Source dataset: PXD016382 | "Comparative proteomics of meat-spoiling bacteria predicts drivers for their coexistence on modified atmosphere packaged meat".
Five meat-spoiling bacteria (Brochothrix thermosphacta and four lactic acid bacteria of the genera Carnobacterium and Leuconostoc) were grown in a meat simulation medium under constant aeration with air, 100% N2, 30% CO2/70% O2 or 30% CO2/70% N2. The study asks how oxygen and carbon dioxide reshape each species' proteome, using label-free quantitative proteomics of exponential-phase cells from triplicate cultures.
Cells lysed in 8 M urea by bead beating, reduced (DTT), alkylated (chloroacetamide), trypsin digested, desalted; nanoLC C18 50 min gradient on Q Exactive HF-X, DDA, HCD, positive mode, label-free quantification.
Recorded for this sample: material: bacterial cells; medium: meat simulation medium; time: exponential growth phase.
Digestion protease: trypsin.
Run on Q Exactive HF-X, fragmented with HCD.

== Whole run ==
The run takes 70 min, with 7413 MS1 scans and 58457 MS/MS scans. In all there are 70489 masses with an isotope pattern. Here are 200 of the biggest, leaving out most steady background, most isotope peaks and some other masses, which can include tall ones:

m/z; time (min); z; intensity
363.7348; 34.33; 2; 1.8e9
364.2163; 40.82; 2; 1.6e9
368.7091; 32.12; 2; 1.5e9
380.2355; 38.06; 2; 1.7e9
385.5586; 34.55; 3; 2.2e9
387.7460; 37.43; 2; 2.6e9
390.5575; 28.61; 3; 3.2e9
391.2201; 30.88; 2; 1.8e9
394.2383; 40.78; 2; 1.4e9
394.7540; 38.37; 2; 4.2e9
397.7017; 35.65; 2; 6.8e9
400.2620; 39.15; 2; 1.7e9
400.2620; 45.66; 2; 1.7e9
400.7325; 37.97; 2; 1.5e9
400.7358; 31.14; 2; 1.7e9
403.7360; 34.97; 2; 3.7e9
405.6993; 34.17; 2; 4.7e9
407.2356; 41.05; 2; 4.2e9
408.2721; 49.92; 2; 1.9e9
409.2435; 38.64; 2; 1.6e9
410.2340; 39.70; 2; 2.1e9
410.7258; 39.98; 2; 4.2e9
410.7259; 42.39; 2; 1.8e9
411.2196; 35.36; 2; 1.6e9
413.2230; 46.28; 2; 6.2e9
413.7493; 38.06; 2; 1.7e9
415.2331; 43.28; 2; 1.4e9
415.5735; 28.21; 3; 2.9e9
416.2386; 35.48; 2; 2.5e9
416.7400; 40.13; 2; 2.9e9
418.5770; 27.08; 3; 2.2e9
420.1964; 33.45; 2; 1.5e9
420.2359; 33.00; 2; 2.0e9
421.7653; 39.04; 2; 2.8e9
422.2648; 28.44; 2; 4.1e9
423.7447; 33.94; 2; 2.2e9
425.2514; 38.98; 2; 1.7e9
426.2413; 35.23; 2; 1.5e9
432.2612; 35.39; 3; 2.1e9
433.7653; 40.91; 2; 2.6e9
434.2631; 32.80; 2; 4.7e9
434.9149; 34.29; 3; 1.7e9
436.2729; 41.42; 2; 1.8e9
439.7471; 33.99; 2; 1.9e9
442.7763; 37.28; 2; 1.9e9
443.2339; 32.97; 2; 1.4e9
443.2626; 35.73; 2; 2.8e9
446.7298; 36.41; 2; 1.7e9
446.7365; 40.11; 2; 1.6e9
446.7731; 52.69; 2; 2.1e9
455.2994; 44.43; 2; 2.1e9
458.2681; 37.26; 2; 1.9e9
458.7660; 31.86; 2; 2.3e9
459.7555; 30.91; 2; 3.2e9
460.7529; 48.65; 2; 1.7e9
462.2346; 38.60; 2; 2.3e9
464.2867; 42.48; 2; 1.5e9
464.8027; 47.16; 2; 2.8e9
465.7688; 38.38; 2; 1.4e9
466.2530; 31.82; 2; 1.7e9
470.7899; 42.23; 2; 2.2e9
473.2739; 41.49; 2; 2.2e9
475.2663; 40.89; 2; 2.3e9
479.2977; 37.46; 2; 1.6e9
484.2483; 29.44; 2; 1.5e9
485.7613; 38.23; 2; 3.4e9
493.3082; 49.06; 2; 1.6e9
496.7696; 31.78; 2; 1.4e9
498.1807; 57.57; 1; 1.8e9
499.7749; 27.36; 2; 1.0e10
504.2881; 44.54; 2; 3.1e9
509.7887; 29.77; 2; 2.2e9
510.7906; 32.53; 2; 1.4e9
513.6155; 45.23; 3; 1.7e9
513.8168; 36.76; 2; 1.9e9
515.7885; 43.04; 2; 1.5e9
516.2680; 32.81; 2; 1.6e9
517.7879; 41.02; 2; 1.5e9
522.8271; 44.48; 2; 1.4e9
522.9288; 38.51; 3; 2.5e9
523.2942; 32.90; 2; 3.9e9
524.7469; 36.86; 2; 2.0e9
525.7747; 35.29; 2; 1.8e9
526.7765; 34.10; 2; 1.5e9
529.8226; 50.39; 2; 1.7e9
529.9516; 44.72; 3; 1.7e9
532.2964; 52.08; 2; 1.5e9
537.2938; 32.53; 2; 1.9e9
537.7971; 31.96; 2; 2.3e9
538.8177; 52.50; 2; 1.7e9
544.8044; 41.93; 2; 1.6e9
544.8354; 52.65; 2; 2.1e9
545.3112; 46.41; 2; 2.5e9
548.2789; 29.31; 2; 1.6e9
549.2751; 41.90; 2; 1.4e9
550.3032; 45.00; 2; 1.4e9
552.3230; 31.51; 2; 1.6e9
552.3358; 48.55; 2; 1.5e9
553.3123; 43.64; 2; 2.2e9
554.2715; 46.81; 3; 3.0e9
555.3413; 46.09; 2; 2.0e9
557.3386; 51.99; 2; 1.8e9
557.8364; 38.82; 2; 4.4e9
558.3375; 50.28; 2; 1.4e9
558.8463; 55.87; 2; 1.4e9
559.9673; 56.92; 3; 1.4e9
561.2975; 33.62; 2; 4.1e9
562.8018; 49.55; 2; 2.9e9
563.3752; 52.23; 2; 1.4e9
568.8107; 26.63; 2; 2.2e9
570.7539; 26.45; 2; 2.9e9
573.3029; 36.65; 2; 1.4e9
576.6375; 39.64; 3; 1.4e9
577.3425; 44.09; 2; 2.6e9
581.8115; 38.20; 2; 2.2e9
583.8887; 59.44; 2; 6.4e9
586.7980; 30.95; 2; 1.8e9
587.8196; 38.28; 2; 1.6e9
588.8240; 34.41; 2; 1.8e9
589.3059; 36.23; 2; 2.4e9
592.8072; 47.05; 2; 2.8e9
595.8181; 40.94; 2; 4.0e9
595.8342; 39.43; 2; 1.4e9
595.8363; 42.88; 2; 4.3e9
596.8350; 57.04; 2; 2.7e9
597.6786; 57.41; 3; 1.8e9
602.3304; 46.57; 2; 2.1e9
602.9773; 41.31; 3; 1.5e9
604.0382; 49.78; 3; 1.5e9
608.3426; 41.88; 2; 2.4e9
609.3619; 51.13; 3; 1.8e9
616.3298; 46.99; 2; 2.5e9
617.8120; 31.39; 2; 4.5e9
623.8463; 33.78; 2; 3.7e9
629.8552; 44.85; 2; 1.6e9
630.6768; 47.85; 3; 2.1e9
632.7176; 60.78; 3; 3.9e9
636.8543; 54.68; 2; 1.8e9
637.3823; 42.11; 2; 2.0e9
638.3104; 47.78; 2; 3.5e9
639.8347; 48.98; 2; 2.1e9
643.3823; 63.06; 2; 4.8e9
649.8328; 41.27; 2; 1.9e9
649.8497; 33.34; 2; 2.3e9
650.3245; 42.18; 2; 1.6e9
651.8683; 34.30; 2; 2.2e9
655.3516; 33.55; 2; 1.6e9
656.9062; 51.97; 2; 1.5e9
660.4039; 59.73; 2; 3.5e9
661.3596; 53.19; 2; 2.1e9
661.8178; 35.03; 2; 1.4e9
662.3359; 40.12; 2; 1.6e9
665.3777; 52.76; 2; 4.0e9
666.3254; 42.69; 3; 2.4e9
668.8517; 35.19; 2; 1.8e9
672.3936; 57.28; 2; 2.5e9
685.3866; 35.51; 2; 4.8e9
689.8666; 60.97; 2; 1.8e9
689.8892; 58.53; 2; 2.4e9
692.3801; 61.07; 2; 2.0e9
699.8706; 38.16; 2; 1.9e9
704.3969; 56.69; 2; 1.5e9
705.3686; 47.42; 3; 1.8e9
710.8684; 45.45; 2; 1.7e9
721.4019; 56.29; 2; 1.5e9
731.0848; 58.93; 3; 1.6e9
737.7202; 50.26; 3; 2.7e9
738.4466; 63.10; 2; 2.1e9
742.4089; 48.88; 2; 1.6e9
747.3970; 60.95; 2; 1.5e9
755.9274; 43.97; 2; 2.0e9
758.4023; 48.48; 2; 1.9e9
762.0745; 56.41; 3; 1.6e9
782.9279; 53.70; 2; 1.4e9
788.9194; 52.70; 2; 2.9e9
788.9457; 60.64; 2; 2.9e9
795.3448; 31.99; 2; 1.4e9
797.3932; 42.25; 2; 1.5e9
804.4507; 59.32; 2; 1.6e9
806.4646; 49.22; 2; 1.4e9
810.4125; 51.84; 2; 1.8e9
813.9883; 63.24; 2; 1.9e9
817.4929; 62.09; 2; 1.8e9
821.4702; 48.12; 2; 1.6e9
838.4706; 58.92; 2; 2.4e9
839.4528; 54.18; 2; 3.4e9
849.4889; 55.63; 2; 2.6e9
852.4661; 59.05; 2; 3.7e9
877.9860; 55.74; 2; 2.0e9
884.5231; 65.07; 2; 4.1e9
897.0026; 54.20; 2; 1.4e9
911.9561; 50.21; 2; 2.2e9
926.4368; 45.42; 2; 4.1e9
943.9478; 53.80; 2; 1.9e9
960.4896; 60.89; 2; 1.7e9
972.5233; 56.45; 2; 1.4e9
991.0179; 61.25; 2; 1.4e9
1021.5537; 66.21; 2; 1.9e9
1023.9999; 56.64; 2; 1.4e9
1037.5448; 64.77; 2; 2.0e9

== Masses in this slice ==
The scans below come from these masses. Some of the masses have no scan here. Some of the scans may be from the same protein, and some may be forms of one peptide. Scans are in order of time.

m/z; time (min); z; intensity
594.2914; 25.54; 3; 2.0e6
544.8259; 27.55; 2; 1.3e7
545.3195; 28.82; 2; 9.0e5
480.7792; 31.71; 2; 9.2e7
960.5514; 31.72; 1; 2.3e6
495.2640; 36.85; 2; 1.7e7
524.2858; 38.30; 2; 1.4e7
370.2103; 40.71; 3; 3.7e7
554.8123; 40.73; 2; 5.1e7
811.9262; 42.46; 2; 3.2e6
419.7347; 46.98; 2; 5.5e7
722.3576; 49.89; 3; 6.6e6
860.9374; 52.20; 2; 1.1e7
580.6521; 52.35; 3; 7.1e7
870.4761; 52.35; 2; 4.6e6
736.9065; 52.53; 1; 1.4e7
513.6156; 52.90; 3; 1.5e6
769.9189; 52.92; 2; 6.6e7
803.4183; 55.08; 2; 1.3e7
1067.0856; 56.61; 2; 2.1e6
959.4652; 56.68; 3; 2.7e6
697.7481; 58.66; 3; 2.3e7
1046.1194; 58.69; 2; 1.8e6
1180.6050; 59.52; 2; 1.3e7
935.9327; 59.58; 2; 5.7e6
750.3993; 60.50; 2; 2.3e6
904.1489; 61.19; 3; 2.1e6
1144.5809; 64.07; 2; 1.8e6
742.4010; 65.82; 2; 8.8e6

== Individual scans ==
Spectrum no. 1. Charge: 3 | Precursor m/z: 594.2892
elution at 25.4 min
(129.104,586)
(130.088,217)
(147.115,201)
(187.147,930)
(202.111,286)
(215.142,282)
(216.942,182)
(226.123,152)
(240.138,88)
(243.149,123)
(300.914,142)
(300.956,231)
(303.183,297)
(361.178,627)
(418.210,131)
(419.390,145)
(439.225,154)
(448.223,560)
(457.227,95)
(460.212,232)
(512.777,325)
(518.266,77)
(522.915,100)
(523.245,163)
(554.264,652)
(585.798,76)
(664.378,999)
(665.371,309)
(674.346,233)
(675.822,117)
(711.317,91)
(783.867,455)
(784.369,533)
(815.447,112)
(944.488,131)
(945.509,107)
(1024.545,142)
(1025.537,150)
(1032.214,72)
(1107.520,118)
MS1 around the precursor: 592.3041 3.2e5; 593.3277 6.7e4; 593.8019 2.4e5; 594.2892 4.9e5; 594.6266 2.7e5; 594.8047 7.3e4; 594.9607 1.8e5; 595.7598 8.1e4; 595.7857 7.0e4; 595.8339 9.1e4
Fragment annotation: 129.104 -> y1-H2O | 130.088 -> y1-NH3 | 147.115 -> y1 | 187.147 -> a2 | 215.142 -> b2 | 439.225 -> y3 | 448.223 -> y7²⁺ | 460.212 -> SEKD internal | 522.915 -> y13³⁺ | 523.245 -> y13³⁺ isotope | 554.264 -> y9²⁺ | 674.346 -> b6 | 675.822 -> y11²⁺ | 783.867 -> y13²⁺ | 784.369 -> y13²⁺ isotope | 1107.520 -> y9
Peptide matches:
1) TLSEKDPDNRADYEK: 0.90
From: Metal ABC transporter substrate-binding protein (BTBSAS_40079, A0A1D2LM45)

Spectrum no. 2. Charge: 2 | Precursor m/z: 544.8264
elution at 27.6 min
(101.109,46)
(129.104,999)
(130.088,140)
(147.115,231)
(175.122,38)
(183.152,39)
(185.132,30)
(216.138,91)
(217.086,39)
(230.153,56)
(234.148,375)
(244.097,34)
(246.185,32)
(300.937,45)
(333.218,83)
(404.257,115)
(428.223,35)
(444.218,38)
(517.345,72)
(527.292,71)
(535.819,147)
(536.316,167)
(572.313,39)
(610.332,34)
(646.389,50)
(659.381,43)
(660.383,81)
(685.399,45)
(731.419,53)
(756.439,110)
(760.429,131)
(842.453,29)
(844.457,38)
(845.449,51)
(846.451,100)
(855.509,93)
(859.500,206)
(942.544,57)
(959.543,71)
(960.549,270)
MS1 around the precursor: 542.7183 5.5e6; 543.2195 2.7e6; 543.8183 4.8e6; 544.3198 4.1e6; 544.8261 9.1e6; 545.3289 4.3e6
Fragment annotation: 101.109 -> a1 | 129.104 -> y1-H2O | 130.088 -> y1-NH3 | 147.115 -> y1 | 185.132 -> IA internal | 216.138 -> y2-H2O | 230.153 -> b2 | 234.148 -> y2 | 244.097 -> NE internal | 333.218 -> y3 | 404.257 -> y4 | 428.223 -> NEIA internal | 444.218 -> TVNE internal | 517.345 -> y5 | 535.819 -> p-H2O²⁺ | 536.316 -> p-NH3²⁺ | 572.313 -> b5 | 646.389 -> y6 | 685.399 -> b6 | 756.439 -> b7 | 760.429 -> y7 | 855.509 -> b8 | 859.500 -> y8 | 942.544 -> b9 | 960.549 -> y9
Peptide matches:
1) KTVNEIAVSK: 0.99
From: Xanthine phosphoribosyltransferase (xpt, A0A1D2K871)

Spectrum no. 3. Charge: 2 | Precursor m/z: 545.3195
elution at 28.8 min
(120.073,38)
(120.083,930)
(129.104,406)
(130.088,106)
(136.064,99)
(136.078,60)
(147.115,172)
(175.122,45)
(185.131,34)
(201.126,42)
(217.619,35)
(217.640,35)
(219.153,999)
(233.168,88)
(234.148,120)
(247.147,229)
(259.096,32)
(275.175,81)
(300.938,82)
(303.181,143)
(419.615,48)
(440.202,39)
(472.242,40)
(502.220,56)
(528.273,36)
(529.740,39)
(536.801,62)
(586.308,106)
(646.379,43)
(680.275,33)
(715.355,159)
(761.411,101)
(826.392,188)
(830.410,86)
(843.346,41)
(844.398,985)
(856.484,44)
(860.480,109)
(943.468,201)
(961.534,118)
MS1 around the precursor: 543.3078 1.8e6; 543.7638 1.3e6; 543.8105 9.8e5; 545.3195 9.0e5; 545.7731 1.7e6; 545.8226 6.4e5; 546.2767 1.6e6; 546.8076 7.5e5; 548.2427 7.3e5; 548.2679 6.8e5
Relative to scan 2, the neutral mass is about 0.99 Da heavier. Recurring here: scan 2's y1, y2 and y6. Moved by the same mass: that scan's b8 to 856.484, y7 to 761.411, y8 to 860.480, y9 to 961.534.
Fragment annotation: 129.104 -> y1-H2O | 130.088 -> y1-NH3 | 147.115 -> y1 | 234.148 -> y2 | 536.801 -> p-NH3²⁺ | 646.379 -> y6 | 761.411 -> y7 | 856.484 -> b8 | 860.480 -> y8 | 961.534 -> y9
Peptide matches:
1) KTVN[Deamidated]EIAVSK: 0.90
From: Xanthine phosphoribosyltransferase (xpt, A0A1D2K871)

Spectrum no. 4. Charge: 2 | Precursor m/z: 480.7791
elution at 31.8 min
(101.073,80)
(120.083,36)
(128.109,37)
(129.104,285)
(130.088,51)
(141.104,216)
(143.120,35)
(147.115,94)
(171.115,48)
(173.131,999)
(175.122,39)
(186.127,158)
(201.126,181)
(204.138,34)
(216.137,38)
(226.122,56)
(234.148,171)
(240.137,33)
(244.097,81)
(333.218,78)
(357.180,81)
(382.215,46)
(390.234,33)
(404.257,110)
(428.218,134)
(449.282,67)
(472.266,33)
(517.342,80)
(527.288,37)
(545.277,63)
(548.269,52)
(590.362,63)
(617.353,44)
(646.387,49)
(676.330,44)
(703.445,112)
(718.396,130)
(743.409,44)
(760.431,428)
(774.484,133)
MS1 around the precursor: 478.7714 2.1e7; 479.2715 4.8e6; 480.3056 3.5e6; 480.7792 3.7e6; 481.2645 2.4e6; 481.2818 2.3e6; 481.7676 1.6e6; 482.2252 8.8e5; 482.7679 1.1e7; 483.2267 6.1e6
Relative to scan 2, the neutral mass is about 128.09 Da lighter. Shared peaks include scan 2's y1, y2, y3, y4, y5, y6 and y7.
Fragment annotation: 129.104 -> y1-H2O | 130.088 -> y1-NH3 | 143.120 -> AV-CO internal | 147.115 -> y1 | 171.115 -> AV internal | 173.131 -> a2 | 201.126 -> b2 | 216.137 -> y2-H2O | 234.148 -> y2 | 244.097 -> NE internal | 333.218 -> y3 | 357.180 -> NEI internal | 404.257 -> y4 | 428.218 -> NEIA internal | 472.266 -> p-NH3²⁺ | 517.342 -> y5 | 646.387 -> y6 | 743.409 -> y7-NH3 | 760.431 -> y7
Peptide matches:
1) TVNEIAVSK: 0.99
From: Xanthine phosphoribosyltransferase (xpt, A0A1D2K871)

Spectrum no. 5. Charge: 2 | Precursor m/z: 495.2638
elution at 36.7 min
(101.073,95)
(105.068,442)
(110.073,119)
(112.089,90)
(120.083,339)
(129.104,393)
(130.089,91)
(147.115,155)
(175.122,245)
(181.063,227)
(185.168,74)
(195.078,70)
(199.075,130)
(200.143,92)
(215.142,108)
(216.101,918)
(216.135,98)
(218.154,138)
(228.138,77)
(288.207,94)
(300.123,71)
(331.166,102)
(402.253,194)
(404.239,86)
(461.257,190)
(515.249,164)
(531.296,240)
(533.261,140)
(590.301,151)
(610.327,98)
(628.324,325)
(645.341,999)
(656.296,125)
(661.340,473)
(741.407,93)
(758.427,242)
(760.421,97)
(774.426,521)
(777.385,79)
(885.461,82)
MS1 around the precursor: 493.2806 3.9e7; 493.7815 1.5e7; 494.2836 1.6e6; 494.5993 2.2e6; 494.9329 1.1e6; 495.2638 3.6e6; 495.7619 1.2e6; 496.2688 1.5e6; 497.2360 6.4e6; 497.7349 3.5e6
Fragment annotation: 101.073 -> Imm-Q | 129.104 -> y1-H2O | 130.089 -> y1-NH3 | 147.115 -> y1 | 199.075 -> b2-NH3 | 200.143 -> y2-H2O | 216.101 -> b2 | 218.154 -> y2 | 404.239 -> y3 | 461.257 -> y4 | 590.301 -> y5 | 661.340 -> y6 | 774.426 -> y7 | 885.461 -> y8-NH3
Peptide matches:
1) SQIAEGWAK: 0.99
From: Arsenate reductase (arsC, A0A1D2LTF0)

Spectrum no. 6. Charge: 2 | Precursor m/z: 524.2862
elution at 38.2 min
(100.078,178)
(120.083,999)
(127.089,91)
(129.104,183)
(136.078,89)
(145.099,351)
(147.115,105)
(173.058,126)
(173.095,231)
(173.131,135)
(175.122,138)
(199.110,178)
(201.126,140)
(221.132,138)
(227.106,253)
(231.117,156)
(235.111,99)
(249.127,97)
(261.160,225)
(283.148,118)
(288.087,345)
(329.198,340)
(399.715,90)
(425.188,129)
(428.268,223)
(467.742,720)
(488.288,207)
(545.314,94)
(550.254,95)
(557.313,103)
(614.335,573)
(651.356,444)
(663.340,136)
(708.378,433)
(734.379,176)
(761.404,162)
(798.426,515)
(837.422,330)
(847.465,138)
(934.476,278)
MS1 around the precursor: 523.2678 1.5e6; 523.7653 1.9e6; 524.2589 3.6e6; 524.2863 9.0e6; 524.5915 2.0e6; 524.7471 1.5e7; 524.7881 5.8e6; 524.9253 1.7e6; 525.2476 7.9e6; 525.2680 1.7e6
Fragment annotation: 136.078 -> Imm-Y | 175.122 -> y1 | 467.742 -> y7²⁺ | 545.314 -> y4 | 708.378 -> y5 | 837.422 -> y6 | 934.476 -> y7
Peptide matches:
1) IPEYQIER: 0.99
From: Uncharacterized protein (BTBSAS_30036, A0A1D2JQY4)
Probable co-eluting peptide: VTLAIDSSNK [z=2] - 147.115 -> y1 | 201.126 -> b2 | 261.160 -> y2 | 550.254 -> y5 | 663.340 -> y6 | 734.379 -> y7 | 847.465 -> y8

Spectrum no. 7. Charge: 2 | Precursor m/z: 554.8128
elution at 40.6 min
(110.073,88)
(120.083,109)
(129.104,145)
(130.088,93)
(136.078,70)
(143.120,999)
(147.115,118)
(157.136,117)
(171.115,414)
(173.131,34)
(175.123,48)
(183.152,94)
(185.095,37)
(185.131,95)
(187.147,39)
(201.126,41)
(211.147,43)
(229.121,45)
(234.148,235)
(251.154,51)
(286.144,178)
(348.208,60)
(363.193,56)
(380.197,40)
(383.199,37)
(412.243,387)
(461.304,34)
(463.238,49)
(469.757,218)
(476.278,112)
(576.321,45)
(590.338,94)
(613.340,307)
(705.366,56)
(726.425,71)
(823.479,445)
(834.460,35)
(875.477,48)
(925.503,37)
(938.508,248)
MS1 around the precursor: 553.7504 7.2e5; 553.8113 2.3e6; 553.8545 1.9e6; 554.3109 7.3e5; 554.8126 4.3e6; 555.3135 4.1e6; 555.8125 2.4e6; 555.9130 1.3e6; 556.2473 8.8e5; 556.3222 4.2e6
Fragment annotation: 110.073 -> Imm-H | 129.104 -> y1-H2O | 130.088 -> y1-NH3 | 143.120 -> a2 | 147.115 -> y1 | 171.115 -> b2 | 183.152 -> PI-CO internal | 201.126 -> ID-CO internal | 211.147 -> PI internal | 229.121 -> ID internal | 234.148 -> y2 | 251.154 -> IH internal | 286.144 -> b3 | 348.208 -> PIH internal | 363.193 -> y3 | 380.197 -> HLE internal | 383.199 -> b4 | 412.243 -> y7²⁺ | 463.238 -> DPIH internal | 469.757 -> y8²⁺ | 476.278 -> y4 | 590.338 -> PIHLE internal | 613.340 -> y5 | 726.425 -> y6 | 823.479 -> y7 | 875.477 -> b8 | 938.508 -> y8
Peptide matches:
1) GIDPIHLESK: 0.99
From: Metal ABC transporter substrate-binding protein (BTBSAS_40079, A0A1D2LM45)

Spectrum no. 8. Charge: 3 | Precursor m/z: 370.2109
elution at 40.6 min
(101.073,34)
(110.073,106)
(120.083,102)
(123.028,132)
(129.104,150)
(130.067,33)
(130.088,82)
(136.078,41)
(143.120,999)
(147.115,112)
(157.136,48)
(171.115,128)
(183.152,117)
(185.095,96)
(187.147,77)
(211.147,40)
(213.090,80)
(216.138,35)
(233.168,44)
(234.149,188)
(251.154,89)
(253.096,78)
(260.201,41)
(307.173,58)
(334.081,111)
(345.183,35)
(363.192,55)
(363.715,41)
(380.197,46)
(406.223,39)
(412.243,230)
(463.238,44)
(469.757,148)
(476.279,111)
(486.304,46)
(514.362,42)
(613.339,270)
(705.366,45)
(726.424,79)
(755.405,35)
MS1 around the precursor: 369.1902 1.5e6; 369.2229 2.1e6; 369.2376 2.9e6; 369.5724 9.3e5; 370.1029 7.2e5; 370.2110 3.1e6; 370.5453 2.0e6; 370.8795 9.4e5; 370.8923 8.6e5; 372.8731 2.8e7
The same neutral mass as scan 7, at another charge and at about the same time. The peaks in common include scan 7's y1, y2, y3, y4, y5, y6, y7²⁺ and y8²⁺.
Fragment annotation: 110.073 -> Imm-H | 129.104 -> y1-H2O | 130.088 -> y1-NH3 | 143.120 -> a2 | 147.115 -> y1 | 171.115 -> b2 | 183.152 -> PI-CO internal | 185.095 -> DP-CO internal | 211.147 -> PI internal | 213.090 -> DP internal | 216.138 -> y2-H2O | 234.149 -> y2 | 251.154 -> IH internal | 307.173 -> y5²⁺ | 345.183 -> y3-H2O | 363.192 -> y3 | 363.715 -> y6²⁺ | 380.197 -> HLE internal | 412.243 -> y7²⁺ | 463.238 -> DPIH internal | 469.757 -> y8²⁺ | 476.279 -> y4 | 613.339 -> y5 | 726.424 -> y6
Peptide matches:
1) GIDPIHLESK: 0.99
From: Metal ABC transporter substrate-binding protein (BTBSAS_40079, A0A1D2LM45)

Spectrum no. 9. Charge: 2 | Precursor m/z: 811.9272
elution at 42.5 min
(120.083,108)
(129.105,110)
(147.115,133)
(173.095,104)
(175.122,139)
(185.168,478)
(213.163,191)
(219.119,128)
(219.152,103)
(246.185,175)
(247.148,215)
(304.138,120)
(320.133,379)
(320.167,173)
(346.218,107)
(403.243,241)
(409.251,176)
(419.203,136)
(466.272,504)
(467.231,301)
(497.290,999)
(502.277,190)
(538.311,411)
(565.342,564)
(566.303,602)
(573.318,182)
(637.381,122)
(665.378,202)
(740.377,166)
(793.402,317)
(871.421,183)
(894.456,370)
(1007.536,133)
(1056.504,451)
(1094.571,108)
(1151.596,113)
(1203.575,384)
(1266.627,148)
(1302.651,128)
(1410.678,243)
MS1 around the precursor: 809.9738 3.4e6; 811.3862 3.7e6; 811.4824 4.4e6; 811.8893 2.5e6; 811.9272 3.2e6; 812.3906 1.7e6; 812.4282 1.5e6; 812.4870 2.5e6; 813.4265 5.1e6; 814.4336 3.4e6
Fragment annotation: 175.122 -> y1 | 185.168 -> a2 | 213.163 -> b2 | 502.277 -> y5 | 573.318 -> y6 | 793.402 -> y8 | 894.456 -> y9 | 1007.536 -> y10 | 1094.571 -> y11 | 1151.596 -> y12 | 1266.627 -> y13 | 1410.678 -> y15
Peptide matches:
1) VIGSN[Deamidated]GSLTGYAGGVNR: 0.99
From: methylated-DNA--[protein]-cysteine S-methyltransferase (CNY62_05710, A0A1D2L7T7)

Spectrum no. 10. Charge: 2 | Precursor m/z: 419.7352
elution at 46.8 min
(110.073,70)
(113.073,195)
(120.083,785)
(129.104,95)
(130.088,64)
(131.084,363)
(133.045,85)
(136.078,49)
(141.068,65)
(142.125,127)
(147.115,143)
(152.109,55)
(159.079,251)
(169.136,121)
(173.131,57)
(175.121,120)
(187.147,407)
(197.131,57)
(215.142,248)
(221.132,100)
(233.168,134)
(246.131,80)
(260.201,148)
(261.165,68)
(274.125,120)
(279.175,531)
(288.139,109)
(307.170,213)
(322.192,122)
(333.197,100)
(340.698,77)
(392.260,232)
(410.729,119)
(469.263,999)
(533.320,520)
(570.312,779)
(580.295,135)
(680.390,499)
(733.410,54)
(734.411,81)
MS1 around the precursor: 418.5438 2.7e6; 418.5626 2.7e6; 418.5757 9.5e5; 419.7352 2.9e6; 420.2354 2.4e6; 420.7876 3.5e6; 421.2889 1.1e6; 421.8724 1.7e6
Fragment annotation: 120.083 -> Imm-F | 129.104 -> y1-H2O | 130.088 -> y1-NH3 | 131.084 -> a2 | 133.045 -> Imm-C(cam) | 141.068 -> b2-H2O | 147.115 -> y1 | 159.079 -> b2 | 260.201 -> y2 | 288.139 -> b3-H2O | 340.698 -> y5²⁺ | 410.729 -> p-H2O²⁺ | 533.320 -> y4 | 680.390 -> y5
Peptide matches:
1) GTFLC[Carbamidomethyl]LK: 0.95
From: 3-oxoacyl-[acyl-carrier-protein] reductase (fabG, A0A1D2K7E9)

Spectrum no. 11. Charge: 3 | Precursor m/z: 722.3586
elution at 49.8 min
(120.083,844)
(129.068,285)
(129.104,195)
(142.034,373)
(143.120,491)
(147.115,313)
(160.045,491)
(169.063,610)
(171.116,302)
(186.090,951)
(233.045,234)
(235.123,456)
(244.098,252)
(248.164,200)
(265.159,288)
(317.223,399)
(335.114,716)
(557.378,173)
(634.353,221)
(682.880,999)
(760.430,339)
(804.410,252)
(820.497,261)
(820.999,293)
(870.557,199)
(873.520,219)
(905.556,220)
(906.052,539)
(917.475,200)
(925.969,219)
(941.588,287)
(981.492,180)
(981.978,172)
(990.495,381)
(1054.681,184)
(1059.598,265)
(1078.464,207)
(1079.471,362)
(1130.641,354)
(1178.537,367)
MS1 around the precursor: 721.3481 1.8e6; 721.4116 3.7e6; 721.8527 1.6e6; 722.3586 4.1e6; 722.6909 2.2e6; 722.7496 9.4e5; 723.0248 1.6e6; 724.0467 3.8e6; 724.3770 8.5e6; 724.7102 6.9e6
Fragment annotation: 129.104 -> y1-H2O | 147.115 -> y1 | 169.063 -> b2-NH3 | 186.090 -> b2 | 317.223 -> y3 | 634.353 -> y11²⁺ | 682.880 -> y12²⁺ | 760.430 -> y7 | 873.520 -> y8 | 925.969 -> y16²⁺ | 981.492 -> y17-H2O²⁺ | 981.978 -> y17-NH3²⁺ | 990.495 -> y17²⁺ | 1059.598 -> y9 | 1130.641 -> y10
Peptide matches:
1) GQENEQDPHAWLSIQN[Deamidated]GIK: 0.98
From: Metal ABC transporter substrate-binding protein (BTBSAS_40079, A0A1D2LM45)

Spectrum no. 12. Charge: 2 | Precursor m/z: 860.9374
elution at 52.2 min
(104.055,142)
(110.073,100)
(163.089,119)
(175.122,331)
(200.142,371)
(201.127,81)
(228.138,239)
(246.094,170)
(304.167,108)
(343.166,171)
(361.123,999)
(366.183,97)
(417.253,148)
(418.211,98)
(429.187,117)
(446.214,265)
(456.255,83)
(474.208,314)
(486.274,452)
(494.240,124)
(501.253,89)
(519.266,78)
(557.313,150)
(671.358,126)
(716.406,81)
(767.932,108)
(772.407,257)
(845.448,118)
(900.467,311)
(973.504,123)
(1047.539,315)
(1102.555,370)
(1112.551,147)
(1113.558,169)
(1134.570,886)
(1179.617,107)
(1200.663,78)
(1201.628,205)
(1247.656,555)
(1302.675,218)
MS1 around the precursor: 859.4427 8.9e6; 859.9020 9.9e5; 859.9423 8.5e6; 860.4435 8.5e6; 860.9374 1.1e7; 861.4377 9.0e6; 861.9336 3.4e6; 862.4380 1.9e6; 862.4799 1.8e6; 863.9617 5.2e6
Fragment annotation: 104.055 -> Imm-M | 175.122 -> y1 | 201.127 -> LS internal | 246.094 -> b2 | 343.166 -> NDI internal | 361.123 -> b3 | 446.214 -> a4 | 456.255 -> NDIL internal | 474.208 -> b4 | 486.274 -> y4 | 557.313 -> y5 | 671.358 -> y6 | 772.407 -> y7 | 900.467 -> y8 | 1047.539 -> y9 | 1134.570 -> y10 | 1247.656 -> y11
Peptide matches:
1) MNDILSFQTNAPVDR: 0.99
From: Uncharacterized protein (BTBSAS_30036, A0A1D2JQY4)

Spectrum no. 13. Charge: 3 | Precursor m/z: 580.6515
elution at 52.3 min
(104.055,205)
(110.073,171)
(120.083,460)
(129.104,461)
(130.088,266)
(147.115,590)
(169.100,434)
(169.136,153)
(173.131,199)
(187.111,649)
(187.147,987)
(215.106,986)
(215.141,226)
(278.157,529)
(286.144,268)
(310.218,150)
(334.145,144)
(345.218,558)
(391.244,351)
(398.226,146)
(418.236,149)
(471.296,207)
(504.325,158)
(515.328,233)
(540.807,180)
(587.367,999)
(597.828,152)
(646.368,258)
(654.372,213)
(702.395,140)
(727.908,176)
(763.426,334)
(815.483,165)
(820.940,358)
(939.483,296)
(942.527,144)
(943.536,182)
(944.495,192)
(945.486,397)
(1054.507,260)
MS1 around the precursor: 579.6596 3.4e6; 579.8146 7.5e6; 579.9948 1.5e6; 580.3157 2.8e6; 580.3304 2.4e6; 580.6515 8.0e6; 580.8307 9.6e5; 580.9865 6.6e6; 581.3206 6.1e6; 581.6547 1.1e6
Fragment annotation: 104.055 -> Imm-M | 110.073 -> Imm-H | 120.083 -> Imm-F | 129.104 -> y1-H2O | 130.088 -> y1-NH3 | 147.115 -> y1 | 187.111 -> a2 | 215.106 -> b2 | 278.157 -> y2 | 286.144 -> b3 | 310.218 -> PVL internal | 334.145 -> DAF internal | 391.244 -> y3 | 540.807 -> y9²⁺ | 587.367 -> y5 | 597.828 -> y10²⁺ | 654.372 -> y11²⁺ | 702.395 -> y6 | 727.908 -> y12²⁺ | 763.426 -> y13²⁺ | 815.483 -> y7 | 820.940 -> y14²⁺ | 943.536 -> y8
Peptide matches:
1) VDAFLNHQIDPVLMK: 0.99
From: Xanthine phosphoribosyltransferase (xpt, A0A1D2K871)

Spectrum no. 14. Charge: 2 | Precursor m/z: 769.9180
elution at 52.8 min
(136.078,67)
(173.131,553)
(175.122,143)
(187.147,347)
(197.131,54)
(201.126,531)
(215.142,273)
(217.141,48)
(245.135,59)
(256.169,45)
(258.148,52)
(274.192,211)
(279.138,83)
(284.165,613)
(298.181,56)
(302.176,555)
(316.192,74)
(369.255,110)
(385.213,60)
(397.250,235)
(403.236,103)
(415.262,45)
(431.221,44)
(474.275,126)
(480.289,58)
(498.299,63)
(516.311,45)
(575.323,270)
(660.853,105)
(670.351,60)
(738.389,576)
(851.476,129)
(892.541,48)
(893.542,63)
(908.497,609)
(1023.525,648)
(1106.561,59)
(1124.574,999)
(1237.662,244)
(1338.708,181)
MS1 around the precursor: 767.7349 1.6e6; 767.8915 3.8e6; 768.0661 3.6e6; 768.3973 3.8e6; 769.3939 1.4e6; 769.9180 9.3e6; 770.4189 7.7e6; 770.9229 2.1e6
Fragment annotation: 136.078 -> Imm-Y | 173.131 -> a2 | 175.122 -> y1 | 187.147 -> LT-CO internal | 197.131 -> LT-H2O internal | 201.126 -> b2 | 215.142 -> LT internal | 274.192 -> y2 | 284.165 -> b3-H2O | 298.181 -> TLT-H2O internal | 302.176 -> b3 | 316.192 -> TLT internal | 397.250 -> b4-H2O | 403.236 -> y3 | 415.262 -> b4 | 431.221 -> TLTD internal | 474.275 -> y4 | 498.299 -> b5-H2O | 516.311 -> b5 | 575.323 -> y5 | 660.853 -> y12-H2O²⁺ | 670.351 -> b7-H2O | 738.389 -> y6 | 851.476 -> y7 | 908.497 -> y8 | 1023.525 -> y9 | 1106.561 -> y10-H2O | 1124.574 -> y10 | 1237.662 -> y11 | 1338.708 -> y12
Peptide matches:
1) SLTLTDGLYTAEVR: 0.99
From: Xanthine phosphoribosyltransferase (xpt, A0A1D2K871)

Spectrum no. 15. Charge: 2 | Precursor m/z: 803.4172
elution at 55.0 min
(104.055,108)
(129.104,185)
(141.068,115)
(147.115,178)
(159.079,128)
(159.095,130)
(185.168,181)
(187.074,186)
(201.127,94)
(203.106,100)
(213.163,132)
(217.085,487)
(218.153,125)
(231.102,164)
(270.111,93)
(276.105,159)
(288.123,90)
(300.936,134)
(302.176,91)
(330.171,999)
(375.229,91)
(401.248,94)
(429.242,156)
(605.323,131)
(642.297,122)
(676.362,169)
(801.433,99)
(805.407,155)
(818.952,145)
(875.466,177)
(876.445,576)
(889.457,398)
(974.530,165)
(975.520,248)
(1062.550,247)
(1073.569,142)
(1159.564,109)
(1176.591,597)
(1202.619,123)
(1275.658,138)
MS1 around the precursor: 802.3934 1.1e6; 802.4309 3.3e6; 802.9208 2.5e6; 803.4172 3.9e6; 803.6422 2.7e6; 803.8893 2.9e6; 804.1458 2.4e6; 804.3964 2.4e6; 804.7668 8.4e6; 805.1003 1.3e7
Fragment annotation: no assignments
Peptide matches: unassigned

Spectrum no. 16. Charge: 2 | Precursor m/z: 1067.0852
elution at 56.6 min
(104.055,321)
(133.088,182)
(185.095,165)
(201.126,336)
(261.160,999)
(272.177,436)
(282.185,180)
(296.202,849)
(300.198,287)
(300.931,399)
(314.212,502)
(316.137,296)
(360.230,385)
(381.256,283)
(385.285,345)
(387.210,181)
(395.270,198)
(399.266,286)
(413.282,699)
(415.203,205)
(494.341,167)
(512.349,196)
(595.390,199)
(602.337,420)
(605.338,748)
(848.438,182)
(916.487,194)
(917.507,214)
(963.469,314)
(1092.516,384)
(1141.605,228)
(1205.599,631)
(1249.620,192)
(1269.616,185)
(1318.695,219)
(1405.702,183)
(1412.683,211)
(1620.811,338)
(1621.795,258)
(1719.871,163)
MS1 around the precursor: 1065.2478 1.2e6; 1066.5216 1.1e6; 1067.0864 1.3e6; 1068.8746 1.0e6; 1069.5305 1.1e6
Fragment annotation: 104.055 -> Imm-M | 201.126 -> b2 | 261.160 -> y3 | 282.185 -> SIV-H2O internal | 296.202 -> b3-H2O | 300.198 -> SIV internal | 314.212 -> b3 | 360.230 -> y4 | 385.285 -> a4 | 395.270 -> b4-H2O | 399.266 -> SIVV internal | 413.282 -> b4 | 494.341 -> b5-H2O | 512.349 -> b5 | 595.390 -> b6-H2O | 602.337 -> y6 | 848.438 -> y8 | 963.469 -> y9 | 1092.516 -> y10 | 1141.605 -> y11-CH4SO | 1205.599 -> y11 | 1318.695 -> y12 | 1620.811 -> y15 | 1719.871 -> y16
Peptide matches:
1) LSIVVTNSILEDM[Oxidation]VNQVGGK selected as M+1: 0.99
From: Metal ABC transporter substrate-binding protein (BTBSAS_40079, A0A1D2LM45)

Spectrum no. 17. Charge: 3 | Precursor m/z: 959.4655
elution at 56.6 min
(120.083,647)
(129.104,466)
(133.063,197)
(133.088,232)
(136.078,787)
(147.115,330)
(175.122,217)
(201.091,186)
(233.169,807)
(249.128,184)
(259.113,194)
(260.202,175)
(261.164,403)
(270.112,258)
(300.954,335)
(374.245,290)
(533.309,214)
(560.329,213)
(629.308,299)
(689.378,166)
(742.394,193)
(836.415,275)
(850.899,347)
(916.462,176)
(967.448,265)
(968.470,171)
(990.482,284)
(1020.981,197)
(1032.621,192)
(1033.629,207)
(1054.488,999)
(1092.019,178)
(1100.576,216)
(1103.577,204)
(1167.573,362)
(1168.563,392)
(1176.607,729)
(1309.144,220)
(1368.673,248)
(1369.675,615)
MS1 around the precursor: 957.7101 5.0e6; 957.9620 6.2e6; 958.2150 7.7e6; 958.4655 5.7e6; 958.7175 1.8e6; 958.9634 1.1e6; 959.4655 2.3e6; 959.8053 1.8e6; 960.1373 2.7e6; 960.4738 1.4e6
Fragment annotation: 120.083 -> Imm-F | 129.104 -> y1-H2O | 136.078 -> Imm-Y | 147.115 -> y1 | 233.169 -> a2 | 249.128 -> FT internal | 260.202 -> y2 | 261.164 -> b2 | 270.112 -> PGD internal | 374.245 -> y3 | 560.329 -> y4 | 689.378 -> y5 | 836.415 -> y6 | 850.899 -> y14²⁺ | 967.448 -> y7 | 990.482 -> y8-CH4SO | 1054.488 -> y8 | 1092.019 -> y19-NH3²⁺ | 1103.577 -> y9-CH4SO | 1167.573 -> y9 | 1176.607 -> b11
Peptide matches:
1) LFTDSLANKGEPGDTYLSMM[Oxidation]EWNIK: 0.85
2) LFTDSLANKGEPGDTYLSM[Oxidation]MEWNIK: 0.05
Same sequence; the site is what is uncertain.
From: Metal ABC transporter substrate-binding protein (BTBSAS_40079, A0A1D2LM45)

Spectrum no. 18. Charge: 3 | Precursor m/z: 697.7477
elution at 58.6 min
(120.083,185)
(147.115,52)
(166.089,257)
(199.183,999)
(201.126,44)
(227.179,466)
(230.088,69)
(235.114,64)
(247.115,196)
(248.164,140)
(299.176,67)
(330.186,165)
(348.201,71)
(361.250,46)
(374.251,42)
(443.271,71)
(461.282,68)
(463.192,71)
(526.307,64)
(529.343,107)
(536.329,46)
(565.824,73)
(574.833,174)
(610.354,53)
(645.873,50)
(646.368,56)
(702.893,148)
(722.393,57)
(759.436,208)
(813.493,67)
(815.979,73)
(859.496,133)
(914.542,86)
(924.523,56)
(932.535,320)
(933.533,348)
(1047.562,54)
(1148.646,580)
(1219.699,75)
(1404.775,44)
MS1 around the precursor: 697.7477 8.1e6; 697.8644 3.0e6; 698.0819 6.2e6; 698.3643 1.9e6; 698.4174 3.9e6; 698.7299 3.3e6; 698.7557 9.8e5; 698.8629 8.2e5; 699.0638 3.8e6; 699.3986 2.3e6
Fragment annotation: 120.083 -> Imm-F | 147.115 -> y1 | 199.183 -> a2 | 201.126 -> SL internal | 227.179 -> b2 | 248.164 -> y2 | 299.176 -> LNA internal | 361.250 -> y3 | 374.251 -> b3 | 443.271 -> b4-H2O | 461.282 -> b4 | 526.307 -> y10²⁺ | 529.343 -> y5 | 565.824 -> y11-H2O²⁺ | 574.833 -> y11²⁺ | 610.354 -> y12²⁺ | 645.873 -> y13²⁺ | 646.368 -> y13²⁺ isotope | 702.893 -> y14²⁺ | 759.436 -> y15²⁺ | 813.493 -> y8 | 815.979 -> y16²⁺ | 859.496 -> y17²⁺ | 914.542 -> y9 | 924.523 -> y18-NH3²⁺ | 1219.699 -> y12 | 1404.775 -> y14
Peptide matches:
1) LIFSLLNAAPHTGLNPALTK: 0.99
From: Uncharacterized protein (BTBSAS_30036, A0A1D2JQY4)
Probable co-eluting peptide: VM[Oxidation]TDPIADFLTR [z=2] - 247.115 -> b2 | 463.192 -> b4 | 536.329 -> y4 | 722.393 -> y6 | 932.535 -> y8 | 1047.562 -> y9

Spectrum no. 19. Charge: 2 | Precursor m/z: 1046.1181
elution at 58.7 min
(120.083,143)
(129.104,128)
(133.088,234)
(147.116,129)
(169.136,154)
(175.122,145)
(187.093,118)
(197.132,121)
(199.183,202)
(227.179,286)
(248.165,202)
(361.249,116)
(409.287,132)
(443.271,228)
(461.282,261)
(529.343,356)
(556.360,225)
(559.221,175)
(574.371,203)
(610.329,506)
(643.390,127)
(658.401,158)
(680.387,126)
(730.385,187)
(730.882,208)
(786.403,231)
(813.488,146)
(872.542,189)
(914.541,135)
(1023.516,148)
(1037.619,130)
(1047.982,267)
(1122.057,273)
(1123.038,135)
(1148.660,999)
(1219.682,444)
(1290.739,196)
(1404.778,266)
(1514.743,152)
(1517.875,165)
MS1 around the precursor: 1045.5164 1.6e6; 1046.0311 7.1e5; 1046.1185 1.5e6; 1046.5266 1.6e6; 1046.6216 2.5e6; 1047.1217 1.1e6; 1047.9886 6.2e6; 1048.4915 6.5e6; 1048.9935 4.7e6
The same neutral mass as scan 18, in a different charge state and at about the same time. Recurring here: scan 18's y1, y2, y3, y5, y8, y9, y12 and y14.
Fragment annotation: 120.083 -> Imm-F | 129.104 -> y1-H2O | 147.116 -> y1 | 199.183 -> a2 | 227.179 -> b2 | 248.165 -> y2 | 361.249 -> y3 | 443.271 -> b4-H2O | 461.282 -> b4 | 529.343 -> y5 | 556.360 -> b5-H2O | 574.371 -> b5 | 643.390 -> y6 | 813.488 -> y8 | 872.542 -> b8 | 914.541 -> y9 | 1037.619 -> p-NH3²⁺ | 1148.660 -> y11 | 1219.682 -> y12 | 1290.739 -> y13 | 1404.778 -> y14 | 1517.875 -> y15
Peptide matches:
1) LIFSLLNAAPHTGLNPALTK: 0.99
From: Uncharacterized protein (BTBSAS_30036, A0A1D2JQY4)

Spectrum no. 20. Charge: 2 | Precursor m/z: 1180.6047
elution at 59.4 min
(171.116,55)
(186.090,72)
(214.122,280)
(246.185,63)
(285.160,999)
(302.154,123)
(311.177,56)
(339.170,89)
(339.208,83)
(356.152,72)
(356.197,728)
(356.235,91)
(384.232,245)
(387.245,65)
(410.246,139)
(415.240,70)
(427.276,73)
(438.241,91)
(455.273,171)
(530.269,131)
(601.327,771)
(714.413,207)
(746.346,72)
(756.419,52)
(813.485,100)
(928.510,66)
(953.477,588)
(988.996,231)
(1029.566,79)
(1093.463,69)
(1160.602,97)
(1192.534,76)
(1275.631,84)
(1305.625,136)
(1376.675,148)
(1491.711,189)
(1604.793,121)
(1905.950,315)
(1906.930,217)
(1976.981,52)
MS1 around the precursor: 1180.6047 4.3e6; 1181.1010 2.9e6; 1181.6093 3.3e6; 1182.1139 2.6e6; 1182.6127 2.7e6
Fragment annotation: 171.116 -> AV internal | 186.090 -> NA internal | 214.122 -> b2 | 246.185 -> y2 | 285.160 -> b3 | 302.154 -> PGF internal | 339.208 -> AVAP internal | 356.152 -> PEE internal | 356.197 -> NAVA internal | 356.235 -> a4 | 384.232 -> b4 | 415.240 -> PGFI internal | 427.276 -> a5 | 438.241 -> b5-NH3 | 455.273 -> b5 | 530.269 -> PGFID internal | 601.327 -> y5 | 714.413 -> y6 | 756.419 -> b8 | 813.485 -> y7 | 928.510 -> y8 | 953.477 -> y17²⁺ | 988.996 -> y18²⁺ | 1029.566 -> y9 | 1160.602 -> y10 | 1275.631 -> y11 | 1376.675 -> y12 | 1491.711 -> y13 | 1604.793 -> y14 | 1905.950 -> y17 | 1976.981 -> y18
Peptide matches:
1) VNAVAPGFIDTDMTDVLPEEVK: 0.99
From: 3-oxoacyl-[acyl-carrier-protein] reductase (fabG, A0A1D2K7E9)

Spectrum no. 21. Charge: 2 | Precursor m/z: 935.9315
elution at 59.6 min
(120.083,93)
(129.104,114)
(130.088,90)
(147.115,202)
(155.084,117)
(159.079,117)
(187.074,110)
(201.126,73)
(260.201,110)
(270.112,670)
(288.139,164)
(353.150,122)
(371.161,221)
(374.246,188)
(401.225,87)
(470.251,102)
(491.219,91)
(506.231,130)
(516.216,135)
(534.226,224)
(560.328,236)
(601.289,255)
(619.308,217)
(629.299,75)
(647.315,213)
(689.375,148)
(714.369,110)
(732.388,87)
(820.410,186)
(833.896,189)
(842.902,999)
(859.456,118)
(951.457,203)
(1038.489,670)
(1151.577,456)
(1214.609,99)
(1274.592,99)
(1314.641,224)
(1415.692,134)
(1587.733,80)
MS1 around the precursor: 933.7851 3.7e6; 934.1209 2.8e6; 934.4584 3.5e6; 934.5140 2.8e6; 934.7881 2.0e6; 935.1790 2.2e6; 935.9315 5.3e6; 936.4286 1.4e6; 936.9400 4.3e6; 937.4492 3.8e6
Compared with scan 17, this peptide measures about 1005.53 Da lighter. The peaks in common include that scan's y1, y2, y3, y4 and y5.
Fragment annotation: 129.104 -> y1-H2O | 130.088 -> y1-NH3 | 147.115 -> y1 | 155.084 -> PG internal | 159.079 -> a2 | 187.074 -> b2 | 201.126 -> LS internal | 260.201 -> y2 | 270.112 -> PGD internal | 371.161 -> PGDT internal | 374.246 -> y3 | 534.226 -> PGDTY internal | 560.328 -> y4 | 647.315 -> PGDTYL internal | 689.375 -> y5 | 820.410 -> y6 | 833.896 -> y14-H2O²⁺ | 842.902 -> y14²⁺ | 951.457 -> y7 | 1038.489 -> y8 | 1151.577 -> y9 | 1314.641 -> y10 | 1415.692 -> y11 | 1587.733 -> y13
Peptide matches:
1) GEPGDTYLSMMEWNIK: 0.99
From: Metal ABC transporter substrate-binding protein (BTBSAS_40079, A0A1D2LM45)

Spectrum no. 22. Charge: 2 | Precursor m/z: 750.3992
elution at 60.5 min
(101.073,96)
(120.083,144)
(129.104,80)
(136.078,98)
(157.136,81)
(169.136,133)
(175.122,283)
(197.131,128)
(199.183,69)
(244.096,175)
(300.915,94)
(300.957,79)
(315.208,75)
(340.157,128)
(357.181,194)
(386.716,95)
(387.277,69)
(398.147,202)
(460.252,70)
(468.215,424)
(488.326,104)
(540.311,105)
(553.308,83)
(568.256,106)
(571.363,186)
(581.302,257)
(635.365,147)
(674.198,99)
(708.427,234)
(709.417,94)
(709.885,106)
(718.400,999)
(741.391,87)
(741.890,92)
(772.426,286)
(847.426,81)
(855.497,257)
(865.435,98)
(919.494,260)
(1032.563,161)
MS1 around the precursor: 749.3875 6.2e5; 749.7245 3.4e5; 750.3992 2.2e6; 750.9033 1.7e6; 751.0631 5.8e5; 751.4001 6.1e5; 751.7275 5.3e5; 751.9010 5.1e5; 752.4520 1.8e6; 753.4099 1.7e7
Fragment annotation: 101.073 -> Imm-Q | 120.083 -> Imm-F | 175.122 -> y1 | 197.131 -> a2 | 244.096 -> DQ internal | 340.157 -> b3 | 357.181 -> LDQ internal | 386.716 -> y6²⁺ | 387.277 -> y3 | 460.252 -> y7²⁺ | 468.215 -> b4 | 488.326 -> y4 | 553.308 -> a5 | 571.363 -> y5-CH4SO | 581.302 -> b5 | 635.365 -> y5 | 708.427 -> y6-CH4SO | 718.400 -> p-CH4SO²⁺ | 741.391 -> p-H2O²⁺ | 741.890 -> p-NH3²⁺ | 772.426 -> y6 | 847.426 -> b7-H2O | 855.497 -> y7-CH4SO | 865.435 -> b7 | 919.494 -> y7
Peptide matches:
1) [Gln->pyro-Glu]-QLDQLFHM[Oxidation]TLVR: 0.99
From: Uncharacterized protein (BTBSAS_30036, A0A1D2JQY4)

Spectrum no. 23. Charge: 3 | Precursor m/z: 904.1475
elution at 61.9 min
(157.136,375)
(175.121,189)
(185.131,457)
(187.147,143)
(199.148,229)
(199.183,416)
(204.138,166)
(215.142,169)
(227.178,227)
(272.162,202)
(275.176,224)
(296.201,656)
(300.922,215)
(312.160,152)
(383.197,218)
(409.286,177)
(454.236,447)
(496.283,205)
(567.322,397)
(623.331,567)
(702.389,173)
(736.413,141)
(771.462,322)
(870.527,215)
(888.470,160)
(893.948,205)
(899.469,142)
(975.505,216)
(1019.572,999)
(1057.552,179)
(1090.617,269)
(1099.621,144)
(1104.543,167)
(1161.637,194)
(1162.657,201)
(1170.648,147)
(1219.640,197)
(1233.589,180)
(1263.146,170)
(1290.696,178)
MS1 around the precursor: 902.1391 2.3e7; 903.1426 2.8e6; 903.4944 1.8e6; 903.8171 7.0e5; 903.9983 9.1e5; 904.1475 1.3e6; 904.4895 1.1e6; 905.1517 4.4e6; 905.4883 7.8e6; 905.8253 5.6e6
Fragment annotation: no assignments
Peptide matches: unidentified

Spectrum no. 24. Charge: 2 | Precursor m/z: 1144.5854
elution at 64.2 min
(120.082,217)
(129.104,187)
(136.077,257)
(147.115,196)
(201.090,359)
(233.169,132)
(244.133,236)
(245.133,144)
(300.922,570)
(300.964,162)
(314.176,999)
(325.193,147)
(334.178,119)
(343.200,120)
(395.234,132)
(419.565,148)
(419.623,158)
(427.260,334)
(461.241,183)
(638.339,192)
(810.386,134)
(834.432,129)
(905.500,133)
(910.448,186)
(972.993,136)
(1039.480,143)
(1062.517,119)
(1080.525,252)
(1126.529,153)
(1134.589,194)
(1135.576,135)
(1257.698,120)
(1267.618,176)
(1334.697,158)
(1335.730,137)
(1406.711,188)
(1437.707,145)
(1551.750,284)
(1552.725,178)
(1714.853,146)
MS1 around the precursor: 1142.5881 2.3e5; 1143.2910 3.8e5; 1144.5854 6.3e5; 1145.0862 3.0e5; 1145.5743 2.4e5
Fragment annotation: 120.082 -> Imm-F | 129.104 -> y1-H2O | 136.077 -> Imm-Y | 147.115 -> y1 | 201.090 -> b2 | 314.176 -> b3 | 395.234 -> y3 | 427.260 -> b4 | 638.339 -> y5 | 910.448 -> y8 | 1039.480 -> y9 | 1134.589 -> y10-H2O | 1135.576 -> p-H2O²⁺ | 1267.618 -> y11 | 1437.707 -> y13 | 1551.750 -> y14 | 1714.853 -> y15
Peptide matches:
1) AELIFYNGLN[Deamidated]LETGNGWFTK: 0.50
2) AELIFYNGLNLETGN[Deamidated]GWFTK: 0.35
Same sequence; the site is what is uncertain.
From: Metal ABC transporter substrate-binding protein (BTBSAS_40079, A0A1D2LM45)

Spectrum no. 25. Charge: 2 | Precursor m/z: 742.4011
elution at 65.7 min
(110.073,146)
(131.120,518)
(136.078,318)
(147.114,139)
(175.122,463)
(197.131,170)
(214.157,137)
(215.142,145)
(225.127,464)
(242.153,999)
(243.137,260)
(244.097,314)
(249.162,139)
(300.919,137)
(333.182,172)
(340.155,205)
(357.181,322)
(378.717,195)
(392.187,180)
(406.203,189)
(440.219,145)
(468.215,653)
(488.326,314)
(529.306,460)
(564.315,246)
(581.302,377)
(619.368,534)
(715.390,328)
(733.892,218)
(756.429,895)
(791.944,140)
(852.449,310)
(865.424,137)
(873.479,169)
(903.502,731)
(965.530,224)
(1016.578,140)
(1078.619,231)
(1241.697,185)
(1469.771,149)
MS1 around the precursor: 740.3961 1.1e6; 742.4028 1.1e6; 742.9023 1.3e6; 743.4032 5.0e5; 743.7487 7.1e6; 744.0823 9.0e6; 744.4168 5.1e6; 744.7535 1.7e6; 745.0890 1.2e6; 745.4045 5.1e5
Against scan 22, the neutral mass is about 16.00 Da lighter. The peaks in common include that scan's b3, b4, b5, b7, y1 and y4. Shifted by that mass, divided by the ion's charge: scan 22's y5 to 619.368, y6 to 756.429, y6²⁺ to 378.717, y7 to 903.502.
Fragment annotation: 110.073 -> Imm-H | 175.122 -> y1 | 197.131 -> a2 | 214.157 -> QL-CO internal | 215.142 -> TL internal | 225.127 -> b2 | 242.153 -> QL internal | 244.097 -> DQ internal | 340.155 -> b3 | 357.181 -> LDQ internal | 378.717 -> y6²⁺ | 440.219 -> a4 | 468.215 -> b4 | 488.326 -> y4 | 564.315 -> y9-NH3²⁺ | 581.302 -> b5 | 619.368 -> y5 | 733.892 -> p-NH3²⁺ | 756.429 -> y6 | 865.424 -> b7 | 903.502 -> y7 | 1016.578 -> y8
Peptide matches:
1) [Gln->pyro-Glu]-QLDQLFHMTLVR: 0.99
From: Uncharacterized protein (BTBSAS_30036, A0A1D2JQY4)

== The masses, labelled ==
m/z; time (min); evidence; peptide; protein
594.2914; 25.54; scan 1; TLSEKDPDNRADYEK; Metal ABC transporter substrate-binding protein (A0A1D2LM45)
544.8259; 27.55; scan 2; KTVNEIAVSK; xpt
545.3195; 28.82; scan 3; KTVN[Deamidated]EIAVSK; xpt
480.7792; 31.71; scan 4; TVNEIAVSK; xpt
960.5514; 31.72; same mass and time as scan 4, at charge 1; TVNEIAVSK; xpt
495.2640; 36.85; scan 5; SQIAEGWAK; arsC
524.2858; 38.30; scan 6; IPEYQIER; Uncharacterized protein (A0A1D2JQY4)
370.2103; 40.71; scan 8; GIDPIHLESK; Metal ABC transporter substrate-binding protein (A0A1D2LM45)
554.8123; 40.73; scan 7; GIDPIHLESK; Metal ABC transporter substrate-binding protein (A0A1D2LM45)
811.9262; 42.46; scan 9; VIGSN[Deamidated]GSLTGYAGGVNR; methylated-DNA--[protein]-cysteine S-methyltransferase (A0A1D2L7T7)
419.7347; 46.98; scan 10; GTFLC[Carbamidomethyl]LK; fabG
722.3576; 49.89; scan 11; GQENEQDPHAWLSIQN[Deamidated]GIK; Metal ABC transporter substrate-binding protein (A0A1D2LM45)
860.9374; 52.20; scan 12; MNDILSFQTNAPVDR; Uncharacterized protein (A0A1D2JQY4)
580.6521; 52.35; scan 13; VDAFLNHQIDPVLMK; xpt
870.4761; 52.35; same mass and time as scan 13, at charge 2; VDAFLNHQIDPVLMK; xpt
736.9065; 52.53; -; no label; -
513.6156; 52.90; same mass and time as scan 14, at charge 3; SLTLTDGLYTAEVR; xpt
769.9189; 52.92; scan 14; SLTLTDGLYTAEVR; xpt
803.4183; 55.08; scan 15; no label; -
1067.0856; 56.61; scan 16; LSIVVTNSILEDM[Oxidation]VNQVGGK selected as M+1; Metal ABC transporter substrate-binding protein (A0A1D2LM45)
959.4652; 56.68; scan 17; LFTDSLANKGEPGDTYLSMM[Oxidation]EWNIK (site uncertain); Metal ABC transporter substrate-binding protein (A0A1D2LM45)
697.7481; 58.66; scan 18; LIFSLLNAAPHTGLNPALTK; Uncharacterized protein (A0A1D2JQY4)
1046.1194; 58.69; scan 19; LIFSLLNAAPHTGLNPALTK; Uncharacterized protein (A0A1D2JQY4)
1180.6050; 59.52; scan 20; VNAVAPGFIDTDMTDVLPEEVK; fabG
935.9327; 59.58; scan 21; GEPGDTYLSMMEWNIK; Metal ABC transporter substrate-binding protein (A0A1D2LM45)
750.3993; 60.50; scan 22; [Gln->pyro-Glu]-QLDQLFHM[Oxidation]TLVR; Uncharacterized protein (A0A1D2JQY4)
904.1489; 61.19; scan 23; no label; -
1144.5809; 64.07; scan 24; AELIFYNGLN[Deamidated]LETGNGWFTK (site uncertain); Metal ABC transporter substrate-binding protein (A0A1D2LM45)
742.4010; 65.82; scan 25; [Gln->pyro-Glu]-QLDQLFHMTLVR; Uncharacterized protein (A0A1D2JQY4)

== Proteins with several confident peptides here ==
- Scans 1, 7, 8, 11, 16, 17, 21 and 24: 7 peptides of Metal ABC transporter substrate-binding protein (BTBSAS_40079, A0A1D2LM45). These scans cover residues 40-59, 89-108, 129-157, 165-179 and 286-310 of its 318 residues.
- Scans 2, 3, 4, 13 and 14: 4 peptides of Xanthine phosphoribosyltransferase (xpt, A0A1D2K871). These scans cover residues 22-36, 84-97 and 102-111 of its 193 residues.
- Scans 6, 12, 18, 19, 22 and 25: 4 peptides of Uncharacterized protein (BTBSAS_30036, A0A1D2JQY4). These scans cover residues 1-15, 83-90, 142-153 and 174-193 of its 328 residues.
- Scans 10 and 20: 2 peptides of 3-oxoacyl-[acyl-carrier-protein] reductase (fabG, A0A1D2K7E9). These scans cover residues 118-124 and 181-202 of its 248 residues.